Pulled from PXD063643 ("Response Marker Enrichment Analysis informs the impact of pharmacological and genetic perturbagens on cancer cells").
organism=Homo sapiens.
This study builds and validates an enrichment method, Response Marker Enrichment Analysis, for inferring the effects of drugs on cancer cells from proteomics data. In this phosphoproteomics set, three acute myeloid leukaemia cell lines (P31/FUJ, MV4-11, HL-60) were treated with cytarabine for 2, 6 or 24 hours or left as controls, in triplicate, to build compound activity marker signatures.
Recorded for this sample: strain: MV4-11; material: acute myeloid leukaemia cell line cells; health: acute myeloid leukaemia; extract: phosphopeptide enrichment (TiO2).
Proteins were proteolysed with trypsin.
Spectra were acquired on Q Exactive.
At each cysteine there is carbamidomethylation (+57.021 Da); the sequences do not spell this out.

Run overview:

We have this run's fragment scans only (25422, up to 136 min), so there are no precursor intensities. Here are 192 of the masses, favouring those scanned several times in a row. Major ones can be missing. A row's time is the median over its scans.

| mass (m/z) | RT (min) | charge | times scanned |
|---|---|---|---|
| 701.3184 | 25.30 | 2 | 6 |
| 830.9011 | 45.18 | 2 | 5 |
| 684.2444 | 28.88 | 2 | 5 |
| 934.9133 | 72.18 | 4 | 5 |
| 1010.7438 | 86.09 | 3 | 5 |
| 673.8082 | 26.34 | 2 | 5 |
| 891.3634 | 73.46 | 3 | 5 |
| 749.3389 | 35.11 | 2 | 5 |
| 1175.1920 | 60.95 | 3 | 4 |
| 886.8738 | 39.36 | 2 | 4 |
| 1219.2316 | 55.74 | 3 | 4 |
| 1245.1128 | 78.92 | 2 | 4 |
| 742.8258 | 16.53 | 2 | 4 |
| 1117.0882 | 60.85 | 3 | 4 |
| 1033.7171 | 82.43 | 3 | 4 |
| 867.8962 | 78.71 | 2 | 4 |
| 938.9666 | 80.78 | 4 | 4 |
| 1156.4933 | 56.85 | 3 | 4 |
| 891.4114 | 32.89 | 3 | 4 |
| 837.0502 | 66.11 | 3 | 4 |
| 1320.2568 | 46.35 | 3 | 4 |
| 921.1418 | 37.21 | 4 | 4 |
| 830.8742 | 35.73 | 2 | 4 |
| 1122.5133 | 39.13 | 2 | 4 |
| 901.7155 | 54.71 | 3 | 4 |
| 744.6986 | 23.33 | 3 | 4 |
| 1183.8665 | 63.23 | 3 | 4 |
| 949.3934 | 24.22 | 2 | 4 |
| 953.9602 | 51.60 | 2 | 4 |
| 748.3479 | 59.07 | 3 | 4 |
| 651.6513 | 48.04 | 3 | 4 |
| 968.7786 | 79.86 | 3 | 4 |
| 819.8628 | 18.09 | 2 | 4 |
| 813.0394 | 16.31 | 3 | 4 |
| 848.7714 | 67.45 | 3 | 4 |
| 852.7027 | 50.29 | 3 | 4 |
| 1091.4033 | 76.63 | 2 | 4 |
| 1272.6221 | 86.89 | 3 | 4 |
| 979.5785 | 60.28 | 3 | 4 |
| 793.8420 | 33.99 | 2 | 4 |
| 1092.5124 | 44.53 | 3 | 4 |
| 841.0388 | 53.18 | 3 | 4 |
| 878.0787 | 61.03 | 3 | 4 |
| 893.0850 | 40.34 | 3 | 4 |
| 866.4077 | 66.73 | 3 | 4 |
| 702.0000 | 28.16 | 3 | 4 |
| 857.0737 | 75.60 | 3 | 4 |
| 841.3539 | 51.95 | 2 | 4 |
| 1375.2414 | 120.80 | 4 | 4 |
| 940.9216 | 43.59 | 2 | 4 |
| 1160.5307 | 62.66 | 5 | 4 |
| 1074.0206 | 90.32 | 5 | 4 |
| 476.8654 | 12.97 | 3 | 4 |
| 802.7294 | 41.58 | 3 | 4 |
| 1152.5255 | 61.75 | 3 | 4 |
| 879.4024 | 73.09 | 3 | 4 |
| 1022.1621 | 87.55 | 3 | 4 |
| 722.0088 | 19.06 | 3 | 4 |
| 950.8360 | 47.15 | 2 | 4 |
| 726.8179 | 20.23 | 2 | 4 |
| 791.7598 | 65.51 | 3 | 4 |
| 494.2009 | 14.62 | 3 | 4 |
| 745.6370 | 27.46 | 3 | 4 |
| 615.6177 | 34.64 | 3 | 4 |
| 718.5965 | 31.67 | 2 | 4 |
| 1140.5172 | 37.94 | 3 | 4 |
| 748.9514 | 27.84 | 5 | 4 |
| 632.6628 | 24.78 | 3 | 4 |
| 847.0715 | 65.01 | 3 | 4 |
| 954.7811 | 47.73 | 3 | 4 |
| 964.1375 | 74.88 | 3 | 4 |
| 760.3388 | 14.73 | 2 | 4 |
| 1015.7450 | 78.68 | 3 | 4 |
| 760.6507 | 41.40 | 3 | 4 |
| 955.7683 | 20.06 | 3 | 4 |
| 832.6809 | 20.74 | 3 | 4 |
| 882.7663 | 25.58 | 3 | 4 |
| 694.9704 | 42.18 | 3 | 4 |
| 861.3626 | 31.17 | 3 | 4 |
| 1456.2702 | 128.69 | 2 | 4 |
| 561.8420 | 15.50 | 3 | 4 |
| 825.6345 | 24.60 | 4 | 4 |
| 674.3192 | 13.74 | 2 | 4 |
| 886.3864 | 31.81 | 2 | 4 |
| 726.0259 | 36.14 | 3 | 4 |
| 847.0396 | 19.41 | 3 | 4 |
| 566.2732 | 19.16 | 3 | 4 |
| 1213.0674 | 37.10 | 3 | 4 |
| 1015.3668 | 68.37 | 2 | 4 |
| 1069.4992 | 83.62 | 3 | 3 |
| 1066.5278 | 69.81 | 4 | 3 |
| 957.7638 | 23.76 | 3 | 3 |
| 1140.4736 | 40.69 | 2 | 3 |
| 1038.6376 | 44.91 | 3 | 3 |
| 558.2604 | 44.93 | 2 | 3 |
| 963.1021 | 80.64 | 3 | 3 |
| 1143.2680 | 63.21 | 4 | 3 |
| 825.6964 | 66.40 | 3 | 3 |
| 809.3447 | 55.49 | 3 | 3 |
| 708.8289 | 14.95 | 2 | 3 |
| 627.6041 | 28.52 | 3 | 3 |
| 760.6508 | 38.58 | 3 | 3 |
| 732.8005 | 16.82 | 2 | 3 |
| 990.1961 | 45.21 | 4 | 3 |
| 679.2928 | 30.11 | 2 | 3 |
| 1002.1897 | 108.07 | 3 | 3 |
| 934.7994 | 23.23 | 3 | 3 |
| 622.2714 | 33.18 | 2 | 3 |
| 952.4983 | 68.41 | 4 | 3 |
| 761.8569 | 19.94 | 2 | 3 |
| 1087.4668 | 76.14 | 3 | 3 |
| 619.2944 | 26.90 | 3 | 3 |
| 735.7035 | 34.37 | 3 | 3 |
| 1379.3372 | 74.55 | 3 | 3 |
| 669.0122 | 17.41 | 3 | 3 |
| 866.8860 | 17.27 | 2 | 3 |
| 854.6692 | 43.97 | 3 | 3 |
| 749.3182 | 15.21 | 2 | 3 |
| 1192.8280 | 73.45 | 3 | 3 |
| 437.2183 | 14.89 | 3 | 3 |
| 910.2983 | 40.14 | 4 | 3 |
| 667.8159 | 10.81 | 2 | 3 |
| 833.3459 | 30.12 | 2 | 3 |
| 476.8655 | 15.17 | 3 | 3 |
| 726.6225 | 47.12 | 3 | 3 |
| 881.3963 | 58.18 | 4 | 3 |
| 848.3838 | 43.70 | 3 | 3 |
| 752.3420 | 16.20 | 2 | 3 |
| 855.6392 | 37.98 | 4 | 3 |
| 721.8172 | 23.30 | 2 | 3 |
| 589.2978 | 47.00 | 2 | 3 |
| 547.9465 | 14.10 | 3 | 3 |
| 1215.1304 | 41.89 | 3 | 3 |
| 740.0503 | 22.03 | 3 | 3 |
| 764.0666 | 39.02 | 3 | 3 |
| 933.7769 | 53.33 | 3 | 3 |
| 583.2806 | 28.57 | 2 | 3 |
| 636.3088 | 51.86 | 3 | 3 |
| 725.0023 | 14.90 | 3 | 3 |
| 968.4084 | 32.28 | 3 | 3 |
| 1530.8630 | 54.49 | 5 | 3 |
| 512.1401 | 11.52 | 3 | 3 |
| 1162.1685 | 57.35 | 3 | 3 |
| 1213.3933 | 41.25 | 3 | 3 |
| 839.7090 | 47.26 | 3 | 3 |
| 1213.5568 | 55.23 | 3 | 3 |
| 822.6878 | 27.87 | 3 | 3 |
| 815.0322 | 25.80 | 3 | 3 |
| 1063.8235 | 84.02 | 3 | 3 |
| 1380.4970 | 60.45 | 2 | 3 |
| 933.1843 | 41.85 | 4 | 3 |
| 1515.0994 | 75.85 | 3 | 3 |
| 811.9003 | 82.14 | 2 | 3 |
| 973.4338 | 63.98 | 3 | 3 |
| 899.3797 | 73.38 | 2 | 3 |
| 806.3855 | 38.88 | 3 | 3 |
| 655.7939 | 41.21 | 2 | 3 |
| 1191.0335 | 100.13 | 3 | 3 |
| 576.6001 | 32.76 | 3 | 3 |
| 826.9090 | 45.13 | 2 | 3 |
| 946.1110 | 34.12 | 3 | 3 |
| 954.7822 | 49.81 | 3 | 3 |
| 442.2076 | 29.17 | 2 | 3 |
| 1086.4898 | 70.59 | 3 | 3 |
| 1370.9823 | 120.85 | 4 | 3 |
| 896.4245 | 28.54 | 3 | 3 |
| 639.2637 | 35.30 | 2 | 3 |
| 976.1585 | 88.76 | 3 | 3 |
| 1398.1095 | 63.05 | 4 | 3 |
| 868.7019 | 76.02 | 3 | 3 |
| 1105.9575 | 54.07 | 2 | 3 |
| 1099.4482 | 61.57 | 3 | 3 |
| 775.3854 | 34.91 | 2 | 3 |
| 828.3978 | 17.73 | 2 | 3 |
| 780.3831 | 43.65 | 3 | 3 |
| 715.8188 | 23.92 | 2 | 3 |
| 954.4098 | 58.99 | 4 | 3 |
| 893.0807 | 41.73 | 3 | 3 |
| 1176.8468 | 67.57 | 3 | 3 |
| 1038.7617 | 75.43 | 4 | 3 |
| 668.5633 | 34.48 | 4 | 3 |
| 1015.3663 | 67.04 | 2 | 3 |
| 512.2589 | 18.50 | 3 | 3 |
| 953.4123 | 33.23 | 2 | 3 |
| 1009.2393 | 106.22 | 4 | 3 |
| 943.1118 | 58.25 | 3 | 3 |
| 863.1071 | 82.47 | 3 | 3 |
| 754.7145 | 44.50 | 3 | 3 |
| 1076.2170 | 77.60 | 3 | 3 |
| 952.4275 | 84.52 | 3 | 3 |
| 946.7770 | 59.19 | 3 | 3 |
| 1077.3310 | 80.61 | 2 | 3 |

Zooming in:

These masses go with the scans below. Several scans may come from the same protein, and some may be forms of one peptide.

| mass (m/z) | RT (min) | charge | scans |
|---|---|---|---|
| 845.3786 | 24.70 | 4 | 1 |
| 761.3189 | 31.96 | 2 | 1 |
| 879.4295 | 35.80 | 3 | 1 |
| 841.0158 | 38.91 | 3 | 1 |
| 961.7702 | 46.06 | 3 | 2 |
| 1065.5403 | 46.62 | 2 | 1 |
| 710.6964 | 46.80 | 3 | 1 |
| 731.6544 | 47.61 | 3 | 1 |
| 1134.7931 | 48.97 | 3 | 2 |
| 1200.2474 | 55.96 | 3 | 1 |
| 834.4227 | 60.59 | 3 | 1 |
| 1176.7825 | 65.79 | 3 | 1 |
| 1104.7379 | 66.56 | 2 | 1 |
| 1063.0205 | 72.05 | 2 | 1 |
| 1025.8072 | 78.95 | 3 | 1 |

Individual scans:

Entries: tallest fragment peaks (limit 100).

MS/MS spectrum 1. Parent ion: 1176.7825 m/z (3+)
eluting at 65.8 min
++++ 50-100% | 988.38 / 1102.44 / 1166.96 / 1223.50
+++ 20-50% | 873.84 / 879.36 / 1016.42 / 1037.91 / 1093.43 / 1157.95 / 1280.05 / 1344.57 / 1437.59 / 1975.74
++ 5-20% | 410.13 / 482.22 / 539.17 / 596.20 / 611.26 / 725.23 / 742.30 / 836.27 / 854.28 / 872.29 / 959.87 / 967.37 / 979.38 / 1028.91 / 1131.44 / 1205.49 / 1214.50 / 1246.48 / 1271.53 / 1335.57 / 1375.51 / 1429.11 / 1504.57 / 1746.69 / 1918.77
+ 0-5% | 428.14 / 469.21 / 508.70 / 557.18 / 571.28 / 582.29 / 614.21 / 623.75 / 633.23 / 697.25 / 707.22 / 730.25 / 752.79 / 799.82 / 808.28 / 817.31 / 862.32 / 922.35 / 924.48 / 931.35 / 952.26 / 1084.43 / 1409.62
Labelled peaks:
ion	m/z
b4-H3PO4	428.14
y3	482.22
y7++	508.70
b5-H3PO4	557.18
y4	611.26
b6-H3PO4	614.21
y9++	623.75
y5	742.30
y11++	752.79
y12++	817.31
y6-NH3	862.32
b8-H3PO4	872.29
y13++	873.84
y6	879.36
y14-H2O++	922.35
y14++	931.35
b8-H2O	952.26
y15++	959.87
y16-H2O++	979.38
y16++	988.38
y7	1016.42
y17-H2O++	1028.91
y17++	1037.91
y18-H2O++	1093.43
y18++	1102.44
y8	1131.44
y19-H2O++	1157.95
y19++	1166.96
y20-H2O++	1214.50
y20++	1223.50
y9	1246.48
y21-NH3++	1271.53
y21++	1280.05
y22-H2O++	1335.57
y22++	1344.57
y10	1375.51
y24-NH3++	1429.11
y24++	1437.59
y11	1504.57
y13	1746.69
y15	1918.77
y16	1975.74
Candidate: EDNS[Phospho]EGEEILEEVGGDLEEEDDHHMEFCR
Posterior probability: 0.99

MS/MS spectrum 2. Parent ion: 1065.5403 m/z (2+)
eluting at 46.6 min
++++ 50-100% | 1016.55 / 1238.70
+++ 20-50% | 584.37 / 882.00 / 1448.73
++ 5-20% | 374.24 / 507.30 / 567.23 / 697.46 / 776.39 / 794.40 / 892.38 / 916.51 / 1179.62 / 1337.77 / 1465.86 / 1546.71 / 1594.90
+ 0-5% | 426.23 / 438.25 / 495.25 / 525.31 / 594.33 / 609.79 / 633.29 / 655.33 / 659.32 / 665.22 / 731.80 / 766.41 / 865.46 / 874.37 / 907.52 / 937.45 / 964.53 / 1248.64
Labelled peaks:
ion	m/z
y3	374.24
internal PAEKV	525.31
y5	584.37
internal PEESVL	655.33
b6	665.22
y6	697.46
b8-H3PO4	794.40
b8-H2O	874.37
y16++	882.00
b8	892.38
y17-H3PO4++	916.51
parent-H3PO4++	1016.55
y11	1238.70
y12	1337.77
b14-H3PO4	1448.73
y13	1465.86
b14	1546.71
y14	1594.90
Candidate: AES[Phospho]PAEKVPEESVLPLVQK
Posterior probability: 0.99

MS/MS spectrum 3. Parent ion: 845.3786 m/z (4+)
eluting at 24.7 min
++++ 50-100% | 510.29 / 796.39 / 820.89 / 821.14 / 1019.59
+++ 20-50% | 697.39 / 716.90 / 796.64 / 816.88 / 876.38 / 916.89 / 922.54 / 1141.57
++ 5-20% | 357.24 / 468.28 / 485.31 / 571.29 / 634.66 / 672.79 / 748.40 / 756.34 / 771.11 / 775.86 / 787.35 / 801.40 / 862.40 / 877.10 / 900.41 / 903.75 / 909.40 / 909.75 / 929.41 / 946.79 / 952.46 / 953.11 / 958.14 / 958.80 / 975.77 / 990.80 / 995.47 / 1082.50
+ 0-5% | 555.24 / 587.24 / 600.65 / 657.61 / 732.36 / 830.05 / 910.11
Labelled peaks:
ion	m/z
y4-NH3	468.28
y4	485.31
y9++	510.29
b9++	555.24
y6	697.39
y13++	716.90
parent-H3PO4++++	820.89
parent-H3PO4++++ isotope	821.14
y8	922.54
y24+++	952.46
y9	1019.59
Candidate: S[Phospho]LENETLNKEEDCHS[Phospho]PTSKPPKPDQPLK
Posterior probability: 0.45
Also possible: S[Phospho]LENET[Phospho]LNKEEDCHSPTSKPPKPDQPLK [0.20]; SLENET[Phospho]LNKEEDCHS[Phospho]PTSKPPKPDQPLK [0.10]; another sequence or form [0.25]
Too few site-determining ions to place the modification firmly.

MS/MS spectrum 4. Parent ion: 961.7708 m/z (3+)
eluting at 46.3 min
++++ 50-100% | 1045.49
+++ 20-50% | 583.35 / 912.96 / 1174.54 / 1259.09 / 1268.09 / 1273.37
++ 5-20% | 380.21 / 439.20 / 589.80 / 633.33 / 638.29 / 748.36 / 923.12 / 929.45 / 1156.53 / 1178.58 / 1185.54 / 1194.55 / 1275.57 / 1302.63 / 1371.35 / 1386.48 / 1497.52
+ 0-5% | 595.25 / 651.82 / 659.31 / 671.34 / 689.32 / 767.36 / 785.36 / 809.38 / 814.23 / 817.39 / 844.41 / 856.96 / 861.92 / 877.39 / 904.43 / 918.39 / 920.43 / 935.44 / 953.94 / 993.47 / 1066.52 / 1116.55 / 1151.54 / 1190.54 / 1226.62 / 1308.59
Labelled peaks:
ion	m/z
b3-H2O	380.21
y9++	439.20
y13++	651.82
y8	748.36
y9	877.39
y11	1045.49
y12-H2O	1156.53
y12	1174.54
y24-H3PO4++	1194.55
y25-H3PO4++	1268.09
y13	1302.63
b12	1308.59
Candidate: HLFSS[Phospho]TENLAAGSWKEPAEGGGLSSDR
Posterior probability: 0.45
Also possible: HLFS[Phospho]STENLAAGSWKEPAEGGGLSSDR [0.40]; another sequence or form [0.15]
Too few site-determining ions to place the modification firmly.

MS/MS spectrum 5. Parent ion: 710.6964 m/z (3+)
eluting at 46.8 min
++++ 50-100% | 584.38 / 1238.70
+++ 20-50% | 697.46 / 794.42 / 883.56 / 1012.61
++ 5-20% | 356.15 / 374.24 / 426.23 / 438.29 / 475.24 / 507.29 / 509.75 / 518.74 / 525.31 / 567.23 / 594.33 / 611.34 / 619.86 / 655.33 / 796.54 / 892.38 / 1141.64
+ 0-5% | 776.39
The same neutral mass as scan 2, at another charge and at about the same time. Shared peaks include that scan's b8, y3, y5, y6 and y11.
Labelled peaks:
ion	m/z
y3	374.24
internal PAEK	426.23
y5	584.38
y11-NH3++	611.34
y11++	619.86
y6	697.46
b8-H3PO4	794.42
y7	796.54
y8	883.56
b8	892.38
y9	1012.61
y10	1141.64
y11	1238.70
Candidate: AES[Phospho]PAEKVPEESVLPLVQK
Posterior probability: 0.90

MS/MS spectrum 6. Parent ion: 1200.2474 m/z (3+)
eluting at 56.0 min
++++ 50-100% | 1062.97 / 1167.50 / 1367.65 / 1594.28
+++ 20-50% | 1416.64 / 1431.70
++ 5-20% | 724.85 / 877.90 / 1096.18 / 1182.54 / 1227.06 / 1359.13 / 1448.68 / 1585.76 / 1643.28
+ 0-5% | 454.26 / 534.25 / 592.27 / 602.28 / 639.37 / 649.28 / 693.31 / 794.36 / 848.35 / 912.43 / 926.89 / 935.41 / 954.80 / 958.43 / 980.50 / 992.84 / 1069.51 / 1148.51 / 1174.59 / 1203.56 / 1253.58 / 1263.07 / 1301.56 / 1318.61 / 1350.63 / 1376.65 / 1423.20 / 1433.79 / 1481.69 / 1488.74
Labelled peaks:
ion	m/z
internal PDIK	454.26
y4	534.25
y10-H3PO4++	602.28
b6	639.37
y5	649.28
y15-H3PO4++	877.90
y15++	926.89
y16-H3PO4++	935.41
y10-H3PO4	1203.56
y22-H3PO4++	1227.06
y25-H3PO4++	1367.65
y25++	1416.64
y26-H3PO4++	1431.70
b14	1433.79
y29-H3PO4++	1594.28
y29++	1643.28
Candidate: SLIPDIKPLAGQEAVVDLHADDS[Phospho]RISEDETER
Posterior probability: 0.55
Also possible: SLIPDIKPLAGQEAVVDLHADDSRIS[Phospho]EDETER [0.35]
Too few site-determining ions to place the modification firmly.

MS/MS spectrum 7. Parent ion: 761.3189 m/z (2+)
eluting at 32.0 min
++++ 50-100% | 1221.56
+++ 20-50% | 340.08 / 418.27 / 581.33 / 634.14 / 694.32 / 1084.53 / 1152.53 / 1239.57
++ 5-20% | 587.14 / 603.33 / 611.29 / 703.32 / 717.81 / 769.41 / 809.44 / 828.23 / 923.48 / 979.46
Labelled peaks:
ion	m/z
y4	418.27
y5	581.33
y12++	717.81
y7	809.44
b7	828.23
y8	923.48
y10-H3PO4	1152.53
y11-H3PO4	1239.57
Candidate: SPSS[Phospho]CNDLYATVK
Posterior probability: 0.60
Also possible: SPS[Phospho]SCNDLYATVK [0.30]; S[Phospho]PSSCNDLYATVK [0.05]
Too few site-determining ions to place the modification firmly.

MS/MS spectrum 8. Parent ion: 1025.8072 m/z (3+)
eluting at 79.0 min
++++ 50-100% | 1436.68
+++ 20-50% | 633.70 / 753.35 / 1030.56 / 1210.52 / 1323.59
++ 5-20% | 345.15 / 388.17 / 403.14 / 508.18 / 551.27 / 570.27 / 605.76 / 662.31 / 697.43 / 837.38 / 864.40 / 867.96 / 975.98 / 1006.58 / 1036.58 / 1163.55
Labelled peaks:
ion	m/z
internal MQQ	388.17
y3-H2O	403.14
y4	508.18
b11++	605.76
b12++	662.31
b14-H2O++	753.35
b11	1210.52
b12	1323.59
b13	1436.68
Candidate: CLADGADEHLQLISLCATVMQQLSQNC
Posterior probability: 0.60
Also possible: another sequence or form [0.40]

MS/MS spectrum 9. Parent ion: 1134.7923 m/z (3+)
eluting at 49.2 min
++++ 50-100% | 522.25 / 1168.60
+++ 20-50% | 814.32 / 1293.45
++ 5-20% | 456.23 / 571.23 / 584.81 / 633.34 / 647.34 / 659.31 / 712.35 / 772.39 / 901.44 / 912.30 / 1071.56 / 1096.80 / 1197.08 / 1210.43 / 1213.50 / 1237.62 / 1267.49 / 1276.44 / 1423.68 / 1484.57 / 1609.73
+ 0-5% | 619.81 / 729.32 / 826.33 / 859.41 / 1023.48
Labelled peaks:
ion	m/z
y4	522.25
y10++	584.81
y5	659.31
y12-H3PO4++	712.35
y6	772.39
b7-H3PO4	814.32
y7	901.44
b7	912.30
y9	1071.56
y10	1168.60
y22-H3PO4++	1197.08
b10	1210.43
b11-H3PO4	1213.50
y11-H3PO4	1237.62
b11-H2O	1293.45
y12-H3PO4	1423.68
Candidate: CDDS[Phospho]PRTPSNTPSAEADWS[Phospho]PGLELHPDYK
Posterior probability: 0.55
Also possible: CDDSPRT[Phospho]PSNTPSAEADWS[Phospho]PGLELHPDYK [0.30]; another sequence or form [0.15]
Too few site-determining ions to place the modification firmly.

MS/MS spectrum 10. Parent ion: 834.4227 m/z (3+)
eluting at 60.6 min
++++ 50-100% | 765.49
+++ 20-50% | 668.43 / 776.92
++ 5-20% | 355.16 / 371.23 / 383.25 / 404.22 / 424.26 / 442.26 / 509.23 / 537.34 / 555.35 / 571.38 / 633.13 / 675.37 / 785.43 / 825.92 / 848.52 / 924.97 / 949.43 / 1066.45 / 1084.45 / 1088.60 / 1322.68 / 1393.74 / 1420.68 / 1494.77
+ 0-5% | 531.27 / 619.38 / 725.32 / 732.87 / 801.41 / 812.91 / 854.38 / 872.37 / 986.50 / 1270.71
Labelled peaks:
ion	m/z
internal PEQ	355.16
b4	371.23
y7++	383.25
b5-H2O	424.26
b5	442.26
b6-H2O	537.34
b6	555.35
y5	571.38
y6	668.43
y7	765.49
y8-H3PO4	848.52
y17-H3PO4++	924.97
y12-H3PO4	1322.68
y13-H3PO4	1393.74
y12	1420.68
y14-H3PO4	1494.77
Candidate: ASLVALPEQTASEEET[Phospho]PPPLLTK
Posterior probability: 0.80
Also possible: ASLVALPEQTAS[Phospho]EEETPPPLLTK [0.10]
Too few site-determining ions to place the modification firmly.

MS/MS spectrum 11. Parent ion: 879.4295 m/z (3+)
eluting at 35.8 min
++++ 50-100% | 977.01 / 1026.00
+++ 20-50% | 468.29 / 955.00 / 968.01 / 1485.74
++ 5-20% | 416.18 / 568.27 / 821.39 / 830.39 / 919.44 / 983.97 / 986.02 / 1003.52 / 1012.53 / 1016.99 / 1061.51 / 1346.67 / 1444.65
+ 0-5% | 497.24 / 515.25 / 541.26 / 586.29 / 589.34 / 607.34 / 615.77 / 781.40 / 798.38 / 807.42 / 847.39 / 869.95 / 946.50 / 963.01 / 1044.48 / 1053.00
Labelled peaks:
ion	m/z
b4	416.18
y4	468.29
b5	515.25
b6-H2O	568.27
b6	586.29
internal PPTPLT	607.34
y15-NH3++	821.39
y19-H3PO4++	977.01
y20-H3PO4++	1012.53
y19-H2O++	1016.99
y19++	1026.00
y20-NH3++	1053.00
y20++	1061.51
y13-H3PO4	1346.67
y13	1444.65
Candidate: GTQEVAPPTPLTPTSHTANTS[Phospho]PRPV
Posterior probability: 0.50
Also possible: another sequence or form [0.50]

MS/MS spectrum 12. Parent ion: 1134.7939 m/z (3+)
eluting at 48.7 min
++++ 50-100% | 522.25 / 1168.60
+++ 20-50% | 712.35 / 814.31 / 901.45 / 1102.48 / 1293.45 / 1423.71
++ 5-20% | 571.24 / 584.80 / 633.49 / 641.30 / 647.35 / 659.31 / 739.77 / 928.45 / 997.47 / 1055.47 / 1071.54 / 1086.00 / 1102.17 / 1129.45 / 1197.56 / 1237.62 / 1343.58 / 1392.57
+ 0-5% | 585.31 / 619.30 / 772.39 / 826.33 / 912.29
Labelled peaks:
ion	m/z
y4	522.25
y10++	584.80
y11-H3PO4++	619.30
y5-H2O	641.30
internal PGLELH	647.35
y5	659.31
y12-H3PO4++	712.35
b13-NH3++	739.77
y6	772.39
b7-H3PO4	814.31
y7	901.45
b7	912.29
y18-H3PO4++	997.47
y9	1071.54
y10	1168.60
y11-H3PO4	1237.62
b11-H2O	1293.45
y12-H3PO4	1423.71
Candidate: CDDS[Phospho]PRTPSNTPSAEADWS[Phospho]PGLELHPDYK
Posterior probability: 0.50
Also possible: CDDSPRT[Phospho]PSNTPSAEADWS[Phospho]PGLELHPDYK [0.30]; another sequence or form [0.20]
Too few site-determining ions to place the modification firmly.

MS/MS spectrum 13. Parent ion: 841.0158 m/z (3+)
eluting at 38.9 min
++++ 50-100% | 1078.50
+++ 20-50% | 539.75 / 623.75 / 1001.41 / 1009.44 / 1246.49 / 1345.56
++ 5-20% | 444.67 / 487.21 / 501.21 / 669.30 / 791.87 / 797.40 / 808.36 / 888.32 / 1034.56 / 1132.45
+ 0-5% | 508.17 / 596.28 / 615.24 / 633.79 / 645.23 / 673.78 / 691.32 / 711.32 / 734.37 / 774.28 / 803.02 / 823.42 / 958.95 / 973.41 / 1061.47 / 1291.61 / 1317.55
Labelled peaks:
ion	m/z
b8++	444.67
b9++	501.21
b5	508.17
y9-H3PO4++	539.75
b11-NH3++	615.24
b11++	623.75
b6	645.23
y5	669.30
b7	774.28
y6	797.40
parent-H3PO4+++	808.36
b8	888.32
a9	973.41
b9	1001.41
y9-H3PO4	1078.50
b10	1132.45
b11	1246.49
y11-H3PO4	1291.61
b12	1345.56
Candidate: [Gln->pyro-Glu]-QHSGDHENLMNVPS[Phospho]DKEMFSR
Posterior probability: 0.99

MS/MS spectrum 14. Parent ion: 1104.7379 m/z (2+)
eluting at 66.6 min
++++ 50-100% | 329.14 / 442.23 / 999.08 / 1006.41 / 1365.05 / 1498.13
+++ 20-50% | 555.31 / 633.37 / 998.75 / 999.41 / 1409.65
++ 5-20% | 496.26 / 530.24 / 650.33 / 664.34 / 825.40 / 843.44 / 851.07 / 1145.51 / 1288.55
Labelled peaks: no ion series assigned
Candidate: none found

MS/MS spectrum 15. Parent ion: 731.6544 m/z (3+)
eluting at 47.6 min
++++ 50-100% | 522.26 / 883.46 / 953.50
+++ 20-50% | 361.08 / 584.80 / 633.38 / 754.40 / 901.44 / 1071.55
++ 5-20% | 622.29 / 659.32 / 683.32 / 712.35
Labelled peaks:
ion	m/z
y4	522.26
y10++	584.80
y5	659.32
y12-H3PO4++	712.35
y7	901.44
y9	1071.55
Candidate: TPSAEADWS[Phospho]PGLELHPDYK
Posterior probability: 0.70
Also possible: T[Phospho]PSAEADWSPGLELHPDYK [0.15]; another sequence or form [0.15]
Too few site-determining ions to place the modification firmly.

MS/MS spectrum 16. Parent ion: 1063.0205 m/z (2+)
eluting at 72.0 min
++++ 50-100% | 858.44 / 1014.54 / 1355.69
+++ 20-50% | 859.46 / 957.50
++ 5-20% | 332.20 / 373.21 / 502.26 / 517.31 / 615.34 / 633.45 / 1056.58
Labelled peaks:
ion	m/z
b3	332.20
y4	517.31
y8	957.50
y12	1355.69
Candidate: AFLASLS[Phospho]PAMVVPEDQLTR
Posterior probability: 0.75
Also possible: AFLAS[Phospho]LSPAMVVPEDQLTR [0.15]
Too few site-determining ions to place the modification firmly.

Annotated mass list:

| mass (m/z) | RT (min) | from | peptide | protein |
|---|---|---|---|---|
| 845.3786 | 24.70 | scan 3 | S[Phospho]LENETLNKEEDCHS[Phospho]PTSKPPKPDQPLK (only a guess) | EIF4B, if the peptide is right |
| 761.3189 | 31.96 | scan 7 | SPSS[Phospho]CNDLYATVK (site uncertain) | PAG1 |
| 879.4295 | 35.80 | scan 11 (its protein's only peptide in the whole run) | GTQEVAPPTPLTPTSHTANTS[Phospho]PRPV (uncertain) | CSNK1D, if the peptide is right (rests on one peptide) |
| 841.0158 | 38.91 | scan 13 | [Gln->pyro-Glu]-QHSGDHENLMNVPS[Phospho]DKEMFSR | PAG1 |
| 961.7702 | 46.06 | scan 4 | HLFSS[Phospho]TENLAAGSWKEPAEGGGLSSDR (site uncertain) | RAB11FIP1 |
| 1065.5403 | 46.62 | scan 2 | AES[Phospho]PAEKVPEESVLPLVQK | ACIN1 |
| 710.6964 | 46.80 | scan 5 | AES[Phospho]PAEKVPEESVLPLVQK | ACIN1 |
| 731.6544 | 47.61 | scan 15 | TPSAEADWS[Phospho]PGLELHPDYK (site uncertain) | SAMHD1 |
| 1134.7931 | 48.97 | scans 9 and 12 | CDDS[Phospho]PRTPSNTPSAEADWS[Phospho]PGLELHPDYK (site uncertain) | SAMHD1 |
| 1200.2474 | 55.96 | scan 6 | SLIPDIKPLAGQEAVVDLHADDS[Phospho]RISEDETER (site uncertain) | ACIN1 |
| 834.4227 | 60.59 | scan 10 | ASLVALPEQTASEEET[Phospho]PPPLLTK (site uncertain) | ACIN1 |
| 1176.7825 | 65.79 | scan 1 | EDNS[Phospho]EGEEILEEVGGDLEEEDDHHMEFCR | CHD4 |
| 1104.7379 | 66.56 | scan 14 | not assigned | - |
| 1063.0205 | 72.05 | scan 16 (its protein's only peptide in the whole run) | AFLASLS[Phospho]PAMVVPEDQLTR (site uncertain) | CDT1 (rests on one peptide) |
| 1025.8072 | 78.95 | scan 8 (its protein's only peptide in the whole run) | CLADGADEHLQLISLCATVMQQLSQNC (uncertain) | RFC4, if the peptide is right (rests on one peptide) |

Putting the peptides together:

- Scans 2, 5, 6 and 10: 3 peptides of Apoptotic chromatin condensation inducer in the nucleus (ACIN1, Q9UKV3). These scans cover residues 399-421, 488-506 and 873-904 of its 1341 residues.
- Scans 7 and 13: 2 peptides of Phosphoprotein associated with glycosphingolipid-enriched microdomains 1 (PAG1, Q9NWQ8). These scans cover residues 48-68 and 351-363 of its 432 residues.
- Scans 9 and 15: 2 peptides of Deoxynucleoside triphosphate triphosphohydrolase SAMHD1 (SAMHD1, Q9Y3Z3). These scans cover residues 15-43 of its 626 residues. Scan 12 may belong here too.